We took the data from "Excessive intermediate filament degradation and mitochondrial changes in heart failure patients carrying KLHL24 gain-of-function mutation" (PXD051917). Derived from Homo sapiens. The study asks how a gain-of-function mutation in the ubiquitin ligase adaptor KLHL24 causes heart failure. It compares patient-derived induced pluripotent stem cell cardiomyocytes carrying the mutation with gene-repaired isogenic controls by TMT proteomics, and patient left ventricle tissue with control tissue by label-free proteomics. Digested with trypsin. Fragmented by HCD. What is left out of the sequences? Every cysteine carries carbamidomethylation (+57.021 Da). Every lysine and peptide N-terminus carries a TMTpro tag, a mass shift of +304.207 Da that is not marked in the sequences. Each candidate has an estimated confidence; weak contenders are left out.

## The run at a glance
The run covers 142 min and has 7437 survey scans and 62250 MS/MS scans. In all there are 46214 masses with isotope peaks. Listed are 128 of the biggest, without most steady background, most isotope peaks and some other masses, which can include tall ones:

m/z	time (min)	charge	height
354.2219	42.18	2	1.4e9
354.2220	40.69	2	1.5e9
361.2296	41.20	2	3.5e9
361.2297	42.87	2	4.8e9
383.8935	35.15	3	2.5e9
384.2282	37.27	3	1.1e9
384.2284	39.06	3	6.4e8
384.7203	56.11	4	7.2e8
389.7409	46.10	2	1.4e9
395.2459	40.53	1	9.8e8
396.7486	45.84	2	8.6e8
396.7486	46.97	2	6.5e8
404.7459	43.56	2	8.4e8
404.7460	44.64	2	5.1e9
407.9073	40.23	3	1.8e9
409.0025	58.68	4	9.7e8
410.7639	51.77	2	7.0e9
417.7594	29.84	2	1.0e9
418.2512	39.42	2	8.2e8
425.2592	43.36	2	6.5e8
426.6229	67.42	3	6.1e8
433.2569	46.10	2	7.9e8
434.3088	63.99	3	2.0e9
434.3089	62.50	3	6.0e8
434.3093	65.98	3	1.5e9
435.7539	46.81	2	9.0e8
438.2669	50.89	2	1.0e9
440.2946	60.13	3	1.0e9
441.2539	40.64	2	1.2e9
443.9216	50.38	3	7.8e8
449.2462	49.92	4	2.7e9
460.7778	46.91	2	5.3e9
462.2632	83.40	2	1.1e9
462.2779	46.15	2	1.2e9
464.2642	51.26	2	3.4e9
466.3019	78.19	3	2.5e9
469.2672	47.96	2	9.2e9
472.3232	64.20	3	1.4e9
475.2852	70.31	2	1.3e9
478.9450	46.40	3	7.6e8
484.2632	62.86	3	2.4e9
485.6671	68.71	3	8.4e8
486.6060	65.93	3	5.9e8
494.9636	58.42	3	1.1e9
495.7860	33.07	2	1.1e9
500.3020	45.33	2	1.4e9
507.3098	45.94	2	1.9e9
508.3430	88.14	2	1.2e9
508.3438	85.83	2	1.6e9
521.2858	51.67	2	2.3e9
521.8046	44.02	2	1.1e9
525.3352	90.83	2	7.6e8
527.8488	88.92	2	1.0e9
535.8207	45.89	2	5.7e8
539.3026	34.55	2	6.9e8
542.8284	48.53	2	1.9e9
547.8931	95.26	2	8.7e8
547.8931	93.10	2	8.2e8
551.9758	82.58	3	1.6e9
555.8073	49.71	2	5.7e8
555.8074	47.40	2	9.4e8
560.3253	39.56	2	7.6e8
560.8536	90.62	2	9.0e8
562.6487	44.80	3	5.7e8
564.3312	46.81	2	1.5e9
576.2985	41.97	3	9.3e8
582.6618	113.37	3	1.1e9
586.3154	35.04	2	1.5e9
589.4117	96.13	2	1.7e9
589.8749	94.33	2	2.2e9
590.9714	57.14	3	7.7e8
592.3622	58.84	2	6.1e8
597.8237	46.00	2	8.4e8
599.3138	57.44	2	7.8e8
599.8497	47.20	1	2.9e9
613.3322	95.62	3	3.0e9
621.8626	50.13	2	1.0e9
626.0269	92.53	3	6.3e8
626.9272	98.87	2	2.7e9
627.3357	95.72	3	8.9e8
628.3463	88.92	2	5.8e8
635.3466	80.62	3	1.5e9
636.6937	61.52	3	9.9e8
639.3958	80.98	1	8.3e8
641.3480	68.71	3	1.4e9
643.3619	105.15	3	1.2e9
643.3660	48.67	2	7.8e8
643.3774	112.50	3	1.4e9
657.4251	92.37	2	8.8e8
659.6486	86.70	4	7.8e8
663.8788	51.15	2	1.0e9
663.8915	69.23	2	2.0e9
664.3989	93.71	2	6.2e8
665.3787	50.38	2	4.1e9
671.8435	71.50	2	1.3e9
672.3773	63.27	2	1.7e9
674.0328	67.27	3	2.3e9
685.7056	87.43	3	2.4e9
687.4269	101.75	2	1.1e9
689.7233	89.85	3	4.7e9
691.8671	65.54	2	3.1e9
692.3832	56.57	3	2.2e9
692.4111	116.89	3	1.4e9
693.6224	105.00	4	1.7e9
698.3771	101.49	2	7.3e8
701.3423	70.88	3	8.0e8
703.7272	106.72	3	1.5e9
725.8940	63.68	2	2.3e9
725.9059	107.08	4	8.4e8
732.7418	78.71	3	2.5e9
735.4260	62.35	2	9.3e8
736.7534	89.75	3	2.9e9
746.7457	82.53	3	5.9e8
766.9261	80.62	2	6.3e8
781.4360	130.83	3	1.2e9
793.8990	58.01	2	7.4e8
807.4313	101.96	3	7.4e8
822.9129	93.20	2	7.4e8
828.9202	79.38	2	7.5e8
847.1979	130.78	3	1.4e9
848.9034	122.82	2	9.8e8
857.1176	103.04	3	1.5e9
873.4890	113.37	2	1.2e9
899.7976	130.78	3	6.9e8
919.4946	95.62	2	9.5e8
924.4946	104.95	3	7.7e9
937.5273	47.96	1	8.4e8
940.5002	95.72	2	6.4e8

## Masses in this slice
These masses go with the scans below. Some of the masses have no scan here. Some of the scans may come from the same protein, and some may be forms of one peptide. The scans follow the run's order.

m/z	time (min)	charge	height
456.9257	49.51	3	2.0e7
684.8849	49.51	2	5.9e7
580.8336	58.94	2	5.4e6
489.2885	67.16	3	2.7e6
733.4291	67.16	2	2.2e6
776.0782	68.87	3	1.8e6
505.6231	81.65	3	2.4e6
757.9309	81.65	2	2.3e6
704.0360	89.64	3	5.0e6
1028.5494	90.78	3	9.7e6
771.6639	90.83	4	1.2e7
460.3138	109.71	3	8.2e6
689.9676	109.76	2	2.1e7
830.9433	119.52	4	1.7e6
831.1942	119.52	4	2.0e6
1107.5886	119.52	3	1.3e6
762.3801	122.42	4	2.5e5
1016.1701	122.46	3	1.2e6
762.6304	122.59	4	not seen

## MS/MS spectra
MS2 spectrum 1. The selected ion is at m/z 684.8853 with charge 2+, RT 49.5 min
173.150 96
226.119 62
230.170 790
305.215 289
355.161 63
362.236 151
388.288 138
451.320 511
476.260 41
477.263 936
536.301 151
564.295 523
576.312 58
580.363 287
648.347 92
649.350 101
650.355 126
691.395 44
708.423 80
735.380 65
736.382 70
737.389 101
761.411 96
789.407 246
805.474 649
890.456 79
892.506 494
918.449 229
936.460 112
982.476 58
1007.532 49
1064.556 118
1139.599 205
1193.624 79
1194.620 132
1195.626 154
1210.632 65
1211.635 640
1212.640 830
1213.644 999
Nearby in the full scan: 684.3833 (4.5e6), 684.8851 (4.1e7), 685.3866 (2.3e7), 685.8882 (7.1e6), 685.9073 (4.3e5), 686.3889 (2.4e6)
Leading candidate: GDSPQEK
Conf.: confident
From: Transcription factor A, mitochondrial (TFAM, Q00059)
Interpreted peaks: 451.320 -> y1 +K, 580.363 -> y2 +E, 708.423 -> y3 +Q, 805.474 -> y4 +P, 892.506 -> y5 +S, 1007.532 -> y6 +D, 362.236 -> b1 +G, 477.263 -> b2 +D, 564.295 -> b3 +S, 789.407 -> b5 +PQ, 918.449 -> b6 +E, 691.395 -> y3-NH3, 536.301 -> a3, 761.411 -> a5, 890.456 -> a6, 226.119 -> PQ internal, 355.161 -> PQE internal, 305.215 -> whole tag

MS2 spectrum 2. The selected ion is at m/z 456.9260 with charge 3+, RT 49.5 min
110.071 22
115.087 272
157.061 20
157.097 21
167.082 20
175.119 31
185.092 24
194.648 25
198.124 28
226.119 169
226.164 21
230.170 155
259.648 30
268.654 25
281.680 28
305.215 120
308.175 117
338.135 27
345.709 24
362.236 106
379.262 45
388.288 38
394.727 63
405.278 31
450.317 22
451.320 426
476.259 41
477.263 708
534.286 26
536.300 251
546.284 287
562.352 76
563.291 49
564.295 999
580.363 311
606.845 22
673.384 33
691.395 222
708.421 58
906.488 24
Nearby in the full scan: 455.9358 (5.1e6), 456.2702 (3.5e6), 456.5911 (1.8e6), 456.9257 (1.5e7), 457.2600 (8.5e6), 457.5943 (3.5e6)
The same neutral mass as scan 1, at another charge and at about the same time. The peaks in common include that scan's b1, b2, b3, y1, y2 and y3.
Leading candidate: GDSPQEK
Conf.: confident
From: Transcription factor A, mitochondrial (TFAM, Q00059)
Interpreted peaks: 451.320 -> y1 +K, 226.164 -> y1++, 580.363 -> y2 +E, 708.421 -> y3 +Q, 362.236 -> b1 +G, 477.263 -> b2 +D, 564.295 -> b3 +S, 562.352 -> y2-H2O, 281.680 -> y2-H2O++, 691.395 -> y3-NH3, 345.709 -> y3-H2O++, 394.727 -> y4-NH3++, 546.284 -> b3-H2O, 536.300 -> a3, 157.097 -> SP-CO internal, 167.082 -> SP-H2O internal, 185.092 -> SP internal, 198.124 -> PQ-CO internal, 226.119 -> PQ internal, 305.215 -> whole tag

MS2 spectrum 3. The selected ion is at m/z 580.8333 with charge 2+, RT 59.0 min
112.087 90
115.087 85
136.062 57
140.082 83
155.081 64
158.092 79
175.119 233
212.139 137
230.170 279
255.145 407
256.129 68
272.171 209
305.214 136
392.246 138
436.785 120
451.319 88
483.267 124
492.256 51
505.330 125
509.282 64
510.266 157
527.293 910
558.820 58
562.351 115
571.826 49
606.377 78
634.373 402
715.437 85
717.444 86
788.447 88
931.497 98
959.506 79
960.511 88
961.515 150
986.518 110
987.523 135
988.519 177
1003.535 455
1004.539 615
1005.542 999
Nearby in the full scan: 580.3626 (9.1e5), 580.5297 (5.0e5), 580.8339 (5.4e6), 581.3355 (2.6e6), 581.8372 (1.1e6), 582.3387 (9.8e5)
Leading candidate: SLEPGTPR
Conf.: confident
From: Galactokinase (GALK1, P51570)
Interpreted peaks: 175.119 -> y1 +R, 272.171 -> y2 +P, 527.293 -> y5 +PGT, 392.246 -> b1 +S, 505.330 -> b2 +L, 634.373 -> b3 +E, 788.447 -> b5 +PG, 158.092 -> y1-NH3, 255.145 -> y2-NH3, 509.282 -> y5-H2O, 510.266 -> y5-NH3, 606.377 -> a3, 571.826 -> precursor-H2O++, 256.129 -> PGT internal, 112.087 -> R-NH3 immonium, 305.214 -> whole tag

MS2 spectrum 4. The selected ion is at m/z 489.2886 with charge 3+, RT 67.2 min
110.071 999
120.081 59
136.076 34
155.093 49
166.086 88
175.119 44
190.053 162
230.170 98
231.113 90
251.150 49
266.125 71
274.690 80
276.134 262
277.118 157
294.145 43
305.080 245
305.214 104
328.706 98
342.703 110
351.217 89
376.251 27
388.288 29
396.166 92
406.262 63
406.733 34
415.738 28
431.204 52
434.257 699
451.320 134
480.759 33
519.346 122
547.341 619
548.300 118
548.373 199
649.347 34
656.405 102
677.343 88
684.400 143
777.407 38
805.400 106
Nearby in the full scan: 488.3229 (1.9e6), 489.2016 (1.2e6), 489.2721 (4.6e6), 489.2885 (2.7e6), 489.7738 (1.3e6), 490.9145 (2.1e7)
Leading candidate: ENEQIPK
Conf.: confident
From: N-chimaerin (CHN1, P15882)
Interpreted peaks: 451.320 -> y1 +K, 548.373 -> y2 +P, 274.690 -> y2++, 434.257 -> b1 +E, 548.300 -> b2 +N, 677.343 -> b3 +E, 805.400 -> b4 +Q, 406.262 -> a1, 649.347 -> a3, 777.407 -> a4, 305.214 -> whole tag

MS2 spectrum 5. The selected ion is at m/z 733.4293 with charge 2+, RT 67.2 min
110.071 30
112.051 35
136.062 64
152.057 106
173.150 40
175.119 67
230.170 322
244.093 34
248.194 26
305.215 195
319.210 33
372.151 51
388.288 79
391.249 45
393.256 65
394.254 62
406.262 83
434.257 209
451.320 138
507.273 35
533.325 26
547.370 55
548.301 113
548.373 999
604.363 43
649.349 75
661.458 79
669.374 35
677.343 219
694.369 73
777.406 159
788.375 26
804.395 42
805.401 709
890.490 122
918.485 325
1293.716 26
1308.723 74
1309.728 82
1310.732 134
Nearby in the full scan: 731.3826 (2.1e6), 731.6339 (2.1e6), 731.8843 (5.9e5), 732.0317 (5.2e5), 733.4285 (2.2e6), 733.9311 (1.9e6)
The same neutral mass as scan 4, in a different charge state and at about the same time. The peaks in common include that scan's b1, b2, b3, b4, y1 and y2.
Leading candidate: ENEQIPK
Conf.: confident
From: N-chimaerin (CHN1, P15882)
Interpreted peaks: 451.320 -> y1 +K, 548.373 -> y2 +P, 661.458 -> y3 +I, 434.257 -> b1 +E, 548.301 -> b2 +N, 677.343 -> b3 +E, 805.401 -> b4 +Q, 918.485 -> b5 +I, 788.375 -> b4-NH3, 406.262 -> a1, 649.349 -> a3, 777.406 -> a4, 890.490 -> a5, 244.093 -> NE internal, 372.151 -> NEQ internal, 305.215 -> whole tag

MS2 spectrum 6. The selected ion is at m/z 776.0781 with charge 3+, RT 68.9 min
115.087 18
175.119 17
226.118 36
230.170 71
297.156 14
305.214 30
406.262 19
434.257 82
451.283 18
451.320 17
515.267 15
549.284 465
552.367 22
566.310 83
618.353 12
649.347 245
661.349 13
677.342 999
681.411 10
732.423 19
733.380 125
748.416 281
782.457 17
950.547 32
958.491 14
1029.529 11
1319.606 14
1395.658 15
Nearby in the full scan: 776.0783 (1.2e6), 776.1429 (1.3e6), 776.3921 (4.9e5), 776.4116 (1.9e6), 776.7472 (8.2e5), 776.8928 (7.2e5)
Leading candidate: QNADPQAVTM[Oxidation]PATETK
Conf.: confident
From: Melanoma-associated antigen D2 (MAGED2, Q9UNF1)
Interpreted peaks: 451.320 -> y1 +K, 552.367 -> y2 +T, 681.411 -> y3 +E, 782.457 -> y4 +T, 950.547 -> y6 +PA, 649.347 -> y9++ +VTM[Oxidation], 618.353 -> b3 +QNA, 733.380 -> b4 +D, 958.491 -> b6 +PQ, 1029.529 -> b7 +A, 305.214 -> whole tag

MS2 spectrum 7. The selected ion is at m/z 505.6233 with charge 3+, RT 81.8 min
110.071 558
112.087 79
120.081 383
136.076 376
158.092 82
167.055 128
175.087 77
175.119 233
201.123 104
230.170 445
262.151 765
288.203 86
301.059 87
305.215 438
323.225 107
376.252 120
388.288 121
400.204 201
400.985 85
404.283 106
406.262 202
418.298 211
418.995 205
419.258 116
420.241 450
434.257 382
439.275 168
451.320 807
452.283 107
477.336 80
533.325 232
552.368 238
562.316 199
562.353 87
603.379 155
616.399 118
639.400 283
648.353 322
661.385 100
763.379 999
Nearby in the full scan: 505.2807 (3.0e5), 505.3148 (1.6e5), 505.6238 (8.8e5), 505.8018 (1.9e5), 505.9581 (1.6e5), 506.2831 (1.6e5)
Leading candidate: DLDDISTK
Conf.: confident
From: Acidic fibroblast growth factor intracellular-binding protein (FIBP, O43427)
Interpreted peaks: 451.320 -> y1 +K, 552.368 -> y2 +T, 639.400 -> y3 +S, 434.257 -> y5++ +DI, 420.241 -> b1 +D, 533.325 -> b2 +L, 648.353 -> b3 +D, 763.379 -> b4 +D, 305.215 -> whole tag

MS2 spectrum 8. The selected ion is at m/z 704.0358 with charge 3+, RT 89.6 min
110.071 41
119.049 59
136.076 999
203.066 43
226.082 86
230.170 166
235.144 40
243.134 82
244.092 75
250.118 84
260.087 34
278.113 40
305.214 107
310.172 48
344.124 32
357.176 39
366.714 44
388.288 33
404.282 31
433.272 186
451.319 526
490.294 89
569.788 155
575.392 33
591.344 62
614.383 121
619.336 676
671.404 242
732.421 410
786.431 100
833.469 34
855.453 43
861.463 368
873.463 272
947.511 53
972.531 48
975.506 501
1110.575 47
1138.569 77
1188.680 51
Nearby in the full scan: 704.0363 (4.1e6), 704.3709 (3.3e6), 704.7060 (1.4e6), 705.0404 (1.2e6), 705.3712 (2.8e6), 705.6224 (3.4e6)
Leading candidate: QGELENYVSDGYK
Conf.: confident
From: BAR/IMD domain-containing adapter protein 2 (BAIAP2, Q9UQB8)
Interpreted peaks: 451.319 -> y1 +K, 614.383 -> y2 +Y, 671.404 -> y3 +G, 786.431 -> y4 +D, 873.463 -> y5 +S, 972.531 -> y6 +V, 433.272 -> b1 +Q, 490.294 -> b2 +G, 619.336 -> b3 +E, 732.421 -> b4 +L, 861.463 -> b5 +E, 975.506 -> b6 +N, 1138.569 -> b7 +Y, 855.453 -> y5-H2O, 591.344 -> a3, 833.469 -> a5, 947.511 -> a6, 1110.575 -> a7, 203.066 -> SD internal, 226.082 -> EN-H2O internal, 243.134 -> EL internal, 244.092 -> EN internal, 250.118 -> NY-CO internal, 260.087 -> SDG internal, 278.113 -> NY internal, 357.176 -> LEN internal, 136.076 -> Y immonium, 305.214 -> whole tag

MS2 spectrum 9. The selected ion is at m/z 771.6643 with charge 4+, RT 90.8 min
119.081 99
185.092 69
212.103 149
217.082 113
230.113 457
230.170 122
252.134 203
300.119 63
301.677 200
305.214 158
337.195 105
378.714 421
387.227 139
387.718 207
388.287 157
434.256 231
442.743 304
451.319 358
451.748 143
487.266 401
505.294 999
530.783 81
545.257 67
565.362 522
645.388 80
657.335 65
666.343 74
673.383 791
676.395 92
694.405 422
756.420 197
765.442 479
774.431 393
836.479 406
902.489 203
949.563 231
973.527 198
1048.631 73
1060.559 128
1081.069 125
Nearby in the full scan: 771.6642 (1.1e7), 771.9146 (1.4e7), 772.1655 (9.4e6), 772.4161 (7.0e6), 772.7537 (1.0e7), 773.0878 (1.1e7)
Leading candidate: EAPATQASSTTQLTDTQVLAAENK
Conf.: confident
From: Melanoma-associated antigen D2 (MAGED2, Q9UNF1)
Interpreted peaks: 451.319 -> y1 +K, 565.362 -> y2 +N, 694.405 -> y3 +E, 765.442 -> y4 +A, 836.479 -> y5 +A, 949.563 -> y6 +L, 1048.631 -> y7 +V, 434.256 -> b1 +E, 505.294 -> b2 +A, 673.383 -> b4 +PA, 774.431 -> b5 +T, 902.489 -> b6 +Q, 973.527 -> b7 +A, 1060.559 -> b8 +S, 676.395 -> y3-H2O, 756.420 -> b5-H2O, 645.388 -> a4, 212.103 -> TQ-H2O internal, 217.082 -> TD internal, 230.113 -> TQ internal, 305.214 -> whole tag

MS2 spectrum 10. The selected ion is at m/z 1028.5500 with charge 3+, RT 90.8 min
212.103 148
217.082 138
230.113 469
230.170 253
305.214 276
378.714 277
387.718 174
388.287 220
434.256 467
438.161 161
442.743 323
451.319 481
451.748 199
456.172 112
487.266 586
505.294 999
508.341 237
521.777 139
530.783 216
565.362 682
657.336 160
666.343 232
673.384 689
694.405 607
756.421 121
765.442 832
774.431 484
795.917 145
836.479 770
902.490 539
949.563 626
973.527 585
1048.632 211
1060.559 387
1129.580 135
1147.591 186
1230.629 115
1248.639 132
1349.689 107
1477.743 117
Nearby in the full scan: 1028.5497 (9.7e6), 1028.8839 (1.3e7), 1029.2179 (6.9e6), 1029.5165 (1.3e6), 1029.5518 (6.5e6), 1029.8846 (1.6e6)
The same neutral mass as scan 9, at another charge and at about the same time. Shared peaks include that scan's b8, y1, y2, y3, y4, y5, y6 and y7.
Leading candidate: EAPATQASSTTQLTDTQVLAAENK
Conf.: confident
From: Melanoma-associated antigen D2 (MAGED2, Q9UNF1)
Interpreted peaks: 451.319 -> y1 +K, 565.362 -> y2 +N, 694.405 -> y3 +E, 765.442 -> y4 +A, 836.479 -> y5 +A, 949.563 -> y6 +L, 1048.632 -> y7 +V, 434.256 -> b1 +E, 505.294 -> b2 +A, 673.384 -> b4 +PA, 774.431 -> b5 +T, 902.490 -> b6 +Q, 973.527 -> b7 +A, 1060.559 -> b8 +S, 1147.591 -> b9 +S, 1248.639 -> b10 +T, 1349.689 -> b11 +T, 1477.743 -> b12 +Q, 756.421 -> b5-H2O, 1129.580 -> b9-H2O, 1230.629 -> b10-H2O, 212.103 -> TQ-H2O internal, 217.082 -> TD internal, 230.113 -> TQ internal, 305.214 -> whole tag

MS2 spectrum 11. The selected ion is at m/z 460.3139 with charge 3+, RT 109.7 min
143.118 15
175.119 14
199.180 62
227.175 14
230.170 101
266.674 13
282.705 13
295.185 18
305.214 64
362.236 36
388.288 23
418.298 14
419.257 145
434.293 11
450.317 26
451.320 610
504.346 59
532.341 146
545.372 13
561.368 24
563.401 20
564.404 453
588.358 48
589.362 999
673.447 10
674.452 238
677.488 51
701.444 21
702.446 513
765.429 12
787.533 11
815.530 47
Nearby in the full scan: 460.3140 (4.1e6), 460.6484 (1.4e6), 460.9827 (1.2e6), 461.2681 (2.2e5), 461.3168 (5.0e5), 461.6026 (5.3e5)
Leading candidate: GGLGLILK
Conf.: confident
From: 26S proteasome non-ATPase regulatory subunit 10 (PSMD10, O75832)
Interpreted peaks: 451.320 -> y1 +K, 564.404 -> y2 +L, 282.705 -> y2++, 677.488 -> y3 +I, 362.236 -> b1 +G, 419.257 -> b2 +G, 532.341 -> b3 +L, 589.362 -> b4 +G, 702.446 -> b5 +L, 815.530 -> b6 +I, 434.293 -> y1-NH3, 504.346 -> a3, 561.368 -> a4, 674.452 -> a5, 787.533 -> a6, 199.180 -> LI-CO internal, 227.175 -> LI internal, 305.214 -> whole tag

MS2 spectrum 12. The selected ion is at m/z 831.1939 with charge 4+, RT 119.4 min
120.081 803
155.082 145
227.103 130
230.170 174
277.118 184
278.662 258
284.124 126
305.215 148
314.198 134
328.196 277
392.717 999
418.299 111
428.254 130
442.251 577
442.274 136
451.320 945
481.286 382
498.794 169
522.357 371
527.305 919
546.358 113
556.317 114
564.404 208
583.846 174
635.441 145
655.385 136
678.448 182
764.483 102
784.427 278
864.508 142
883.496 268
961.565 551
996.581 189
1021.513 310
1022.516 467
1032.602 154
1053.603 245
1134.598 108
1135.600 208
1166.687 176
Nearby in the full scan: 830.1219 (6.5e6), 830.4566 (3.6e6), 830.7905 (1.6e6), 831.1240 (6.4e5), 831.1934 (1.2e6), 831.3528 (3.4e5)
Leading candidate: HNVEVLGILSDDTETDFVAPGENLK as its M+1 isotope
Conf.: confident
From: Eukaryotic peptide chain release factor GTP-binding subunit ERF3B (GSPT2, Q8IYD1)
Interpreted peaks: 451.320 -> y1 +K, 564.404 -> y2 +L, 678.448 -> y3 +N, 864.508 -> y5 +GE, 961.565 -> y6 +P, 481.286 -> y6++, 1032.602 -> y7 +A, 442.274 -> b1 +H, 556.317 -> b2 +N, 278.662 -> b2++, 655.385 -> b3 +V, 328.196 -> b3++, 784.427 -> b4 +E, 392.717 -> b4++, 883.496 -> b5 +V, 442.251 -> b5++, 996.581 -> b6 +L, 498.794 -> b6++, 1053.603 -> b7 +G, 527.305 -> b7++, 1166.687 -> b8 +I, 583.846 -> b8++, 155.082 -> PG internal, 284.124 -> PGE internal, 120.081 -> F immonium, 305.215 -> whole tag

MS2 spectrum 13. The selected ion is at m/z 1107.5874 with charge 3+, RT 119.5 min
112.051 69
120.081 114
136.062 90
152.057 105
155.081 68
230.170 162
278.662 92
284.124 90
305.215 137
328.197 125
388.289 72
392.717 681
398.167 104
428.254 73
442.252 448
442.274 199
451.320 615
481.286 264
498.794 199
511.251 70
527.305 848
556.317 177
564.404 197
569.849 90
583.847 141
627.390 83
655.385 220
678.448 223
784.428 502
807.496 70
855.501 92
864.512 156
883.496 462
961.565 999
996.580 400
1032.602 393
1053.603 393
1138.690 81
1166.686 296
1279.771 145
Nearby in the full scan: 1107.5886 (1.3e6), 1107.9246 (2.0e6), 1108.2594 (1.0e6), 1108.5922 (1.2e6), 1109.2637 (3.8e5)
Leading candidate: HNVEVLGILSDDTETDFVAPGENLK
Conf.: confident
From: Eukaryotic peptide chain release factor GTP-binding subunit ERF3B (GSPT2, Q8IYD1)
Interpreted peaks: 451.320 -> y1 +K, 564.404 -> y2 +L, 678.448 -> y3 +N, 807.496 -> y4 +E, 864.512 -> y5 +G, 961.565 -> y6 +P, 481.286 -> y6++, 1032.602 -> y7 +A, 442.274 -> b1 +H, 556.317 -> b2 +N, 278.662 -> b2++, 655.385 -> b3 +V, 328.197 -> b3++, 784.428 -> b4 +E, 392.717 -> b4++, 883.496 -> b5 +V, 442.252 -> b5++, 996.580 -> b6 +L, 498.794 -> b6++, 1053.603 -> b7 +G, 527.305 -> b7++, 1166.686 -> b8 +I, 583.847 -> b8++, 1279.771 -> b9 +L, 627.390 -> a3, 855.501 -> a5, 1138.690 -> a8, 155.081 -> PG internal, 284.124 -> PGE internal, 398.167 -> PGEN internal, 511.251 -> PGENL internal, 120.081 -> F immonium, 305.215 -> whole tag

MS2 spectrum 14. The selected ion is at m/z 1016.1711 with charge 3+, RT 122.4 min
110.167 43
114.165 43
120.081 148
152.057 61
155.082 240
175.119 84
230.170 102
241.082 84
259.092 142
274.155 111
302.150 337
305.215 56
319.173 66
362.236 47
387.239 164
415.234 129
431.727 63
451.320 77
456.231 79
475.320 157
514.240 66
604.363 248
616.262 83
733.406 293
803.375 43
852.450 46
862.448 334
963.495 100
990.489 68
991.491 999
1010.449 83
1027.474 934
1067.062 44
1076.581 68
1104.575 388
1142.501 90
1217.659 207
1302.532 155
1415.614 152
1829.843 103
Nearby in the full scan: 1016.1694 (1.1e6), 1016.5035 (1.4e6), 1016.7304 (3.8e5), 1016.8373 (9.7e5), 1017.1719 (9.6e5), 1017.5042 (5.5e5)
Leading candidate: GIEEEEILPGFILCDPSNLCHSGR
Conf.: confident
From: Eukaryotic peptide chain release factor GTP-binding subunit ERF3B (GSPT2, Q8IYD1)
Interpreted peaks: 175.119 -> y1 +R, 319.173 -> y3 +SG, 456.231 -> y4 +H, 616.262 -> y5 +C, 1027.474 -> y9, 514.240 -> y9++, 1142.501 -> y10 +D, 1302.532 -> y11 +C, 1415.614 -> y12 +L, 1829.843 -> y16, 362.236 -> b1 +G, 475.320 -> b2 +I, 604.363 -> b3 +E, 733.406 -> b4 +E, 862.448 -> b5 +E, 991.491 -> b6 +E, 1104.575 -> b7 +I, 1217.659 -> b8 +L, 1010.449 -> y9-NH3, 963.495 -> a6, 1076.581 -> a7, 155.082 -> PG internal, 241.082 -> EE-H2O internal, 259.092 -> EE internal, 302.150 -> PGF internal, 415.234 -> LPGF internal, 120.081 -> F immonium, 305.215 -> whole tag

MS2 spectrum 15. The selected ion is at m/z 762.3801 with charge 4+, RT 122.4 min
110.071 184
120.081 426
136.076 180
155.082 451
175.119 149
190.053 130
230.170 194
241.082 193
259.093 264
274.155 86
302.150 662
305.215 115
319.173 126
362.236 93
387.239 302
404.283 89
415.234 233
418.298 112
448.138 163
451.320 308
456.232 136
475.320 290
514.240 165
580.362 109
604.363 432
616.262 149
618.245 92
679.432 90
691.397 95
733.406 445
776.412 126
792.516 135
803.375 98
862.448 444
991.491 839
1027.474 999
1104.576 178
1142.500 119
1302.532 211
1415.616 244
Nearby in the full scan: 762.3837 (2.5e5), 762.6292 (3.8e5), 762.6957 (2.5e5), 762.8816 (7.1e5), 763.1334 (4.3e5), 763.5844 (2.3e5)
Same neutral mass as scan 14, in a different charge state and at about the same time. The peaks in common include scan 14's y3, y4, y5, y9, y9++, y10, y11 and y12.
Leading candidate: GIEEEEILPGFILCDPSNLCHSGR
Conf.: confident
From: Eukaryotic peptide chain release factor GTP-binding subunit ERF3B (GSPT2, Q8IYD1)
Interpreted peaks: 175.119 -> y1 +R, 319.173 -> y3 +SG, 456.232 -> y4 +H, 616.262 -> y5 +C, 1027.474 -> y9, 514.240 -> y9++, 1142.500 -> y10 +D, 1302.532 -> y11 +C, 1415.616 -> y12 +L, 362.236 -> b1 +G, 475.320 -> b2 +I, 604.363 -> b3 +E, 733.406 -> b4 +E, 862.448 -> b5 +E, 991.491 -> b6 +E, 1104.576 -> b7 +I, 155.082 -> PG internal, 241.082 -> EE-H2O internal, 259.093 -> EE internal, 302.150 -> PGF internal, 415.234 -> LPGF internal, 110.071 -> H immonium, 120.081 -> F immonium, 305.215 -> whole tag

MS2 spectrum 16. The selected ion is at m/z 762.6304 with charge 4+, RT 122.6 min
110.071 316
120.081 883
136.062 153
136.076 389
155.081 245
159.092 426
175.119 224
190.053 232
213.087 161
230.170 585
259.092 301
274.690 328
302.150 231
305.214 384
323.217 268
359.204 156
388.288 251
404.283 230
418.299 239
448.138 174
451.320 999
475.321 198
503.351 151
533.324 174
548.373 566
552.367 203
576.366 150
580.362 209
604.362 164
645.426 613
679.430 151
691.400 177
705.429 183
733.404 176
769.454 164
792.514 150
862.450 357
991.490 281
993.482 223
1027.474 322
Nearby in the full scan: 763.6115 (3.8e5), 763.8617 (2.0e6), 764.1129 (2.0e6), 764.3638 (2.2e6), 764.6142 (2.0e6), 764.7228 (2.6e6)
Leading candidate: GIEEEEILPGFILCDPSNLCHSGR as its M+1 isotope
Conf.: probable
From: Eukaryotic peptide chain release factor GTP-binding subunit ERF3B (GSPT2, Q8IYD1)
Interpreted peaks: 175.119 -> y1 +R, 1027.474 -> y9, 475.321 -> b2 +GI, 604.362 -> b3 +E, 733.404 -> b4 +E, 862.450 -> b5 +E, 991.490 -> b6 +E, 576.366 -> a3, 302.150 -> PGF internal, 110.071 -> H immonium, 120.081 -> F immonium, 305.214 -> whole tag

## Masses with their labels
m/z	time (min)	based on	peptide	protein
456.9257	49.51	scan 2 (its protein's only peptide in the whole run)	GDSPQEK	TFAM (rests on one peptide)
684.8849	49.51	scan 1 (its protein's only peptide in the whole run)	GDSPQEK	TFAM (rests on one peptide)
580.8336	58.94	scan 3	SLEPGTPR	GALK1
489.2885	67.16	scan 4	ENEQIPK	CHN1
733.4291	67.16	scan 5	ENEQIPK	CHN1
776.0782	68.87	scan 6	QNADPQAVTM[Oxidation]PATETK	MAGED2
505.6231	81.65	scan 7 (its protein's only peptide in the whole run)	DLDDISTK	FIBP (rests on one peptide)
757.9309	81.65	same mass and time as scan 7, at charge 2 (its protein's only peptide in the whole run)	DLDDISTK	FIBP (rests on one peptide)
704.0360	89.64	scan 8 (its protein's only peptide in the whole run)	QGELENYVSDGYK	BAIAP2 (rests on one peptide)
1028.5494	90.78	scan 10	EAPATQASSTTQLTDTQVLAAENK	MAGED2
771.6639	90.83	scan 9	EAPATQASSTTQLTDTQVLAAENK	MAGED2
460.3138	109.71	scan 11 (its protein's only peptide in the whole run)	GGLGLILK	PSMD10 (rests on one peptide)
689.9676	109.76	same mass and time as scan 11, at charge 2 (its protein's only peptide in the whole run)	GGLGLILK	PSMD10 (rests on one peptide)
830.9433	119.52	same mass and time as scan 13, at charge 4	HNVEVLGILSDDTETDFVAPGENLK	GSPT2
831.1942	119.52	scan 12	HNVEVLGILSDDTETDFVAPGENLK as its M+1 isotope	GSPT2
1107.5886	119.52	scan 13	HNVEVLGILSDDTETDFVAPGENLK	GSPT2
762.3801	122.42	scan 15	GIEEEEILPGFILCDPSNLCHSGR	GSPT2
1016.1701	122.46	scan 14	GIEEEEILPGFILCDPSNLCHSGR	GSPT2
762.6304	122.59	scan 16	GIEEEEILPGFILCDPSNLCHSGR as its M+1 isotope	GSPT2

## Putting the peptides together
- Scans 6, 9 and 10: 2 peptides of Melanoma-associated antigen D2 (MAGED2, Q9UNF1). These scans cover residues 77-100 and 109-124 of its 606 residues.
- Scans 12, 13, 14, 15 and 16: 2 peptides of Eukaryotic peptide chain release factor GTP-binding subunit ERF3B (GSPT2, Q8IYD1). These scans cover residues 468-492 and 497-520 of its 628 residues.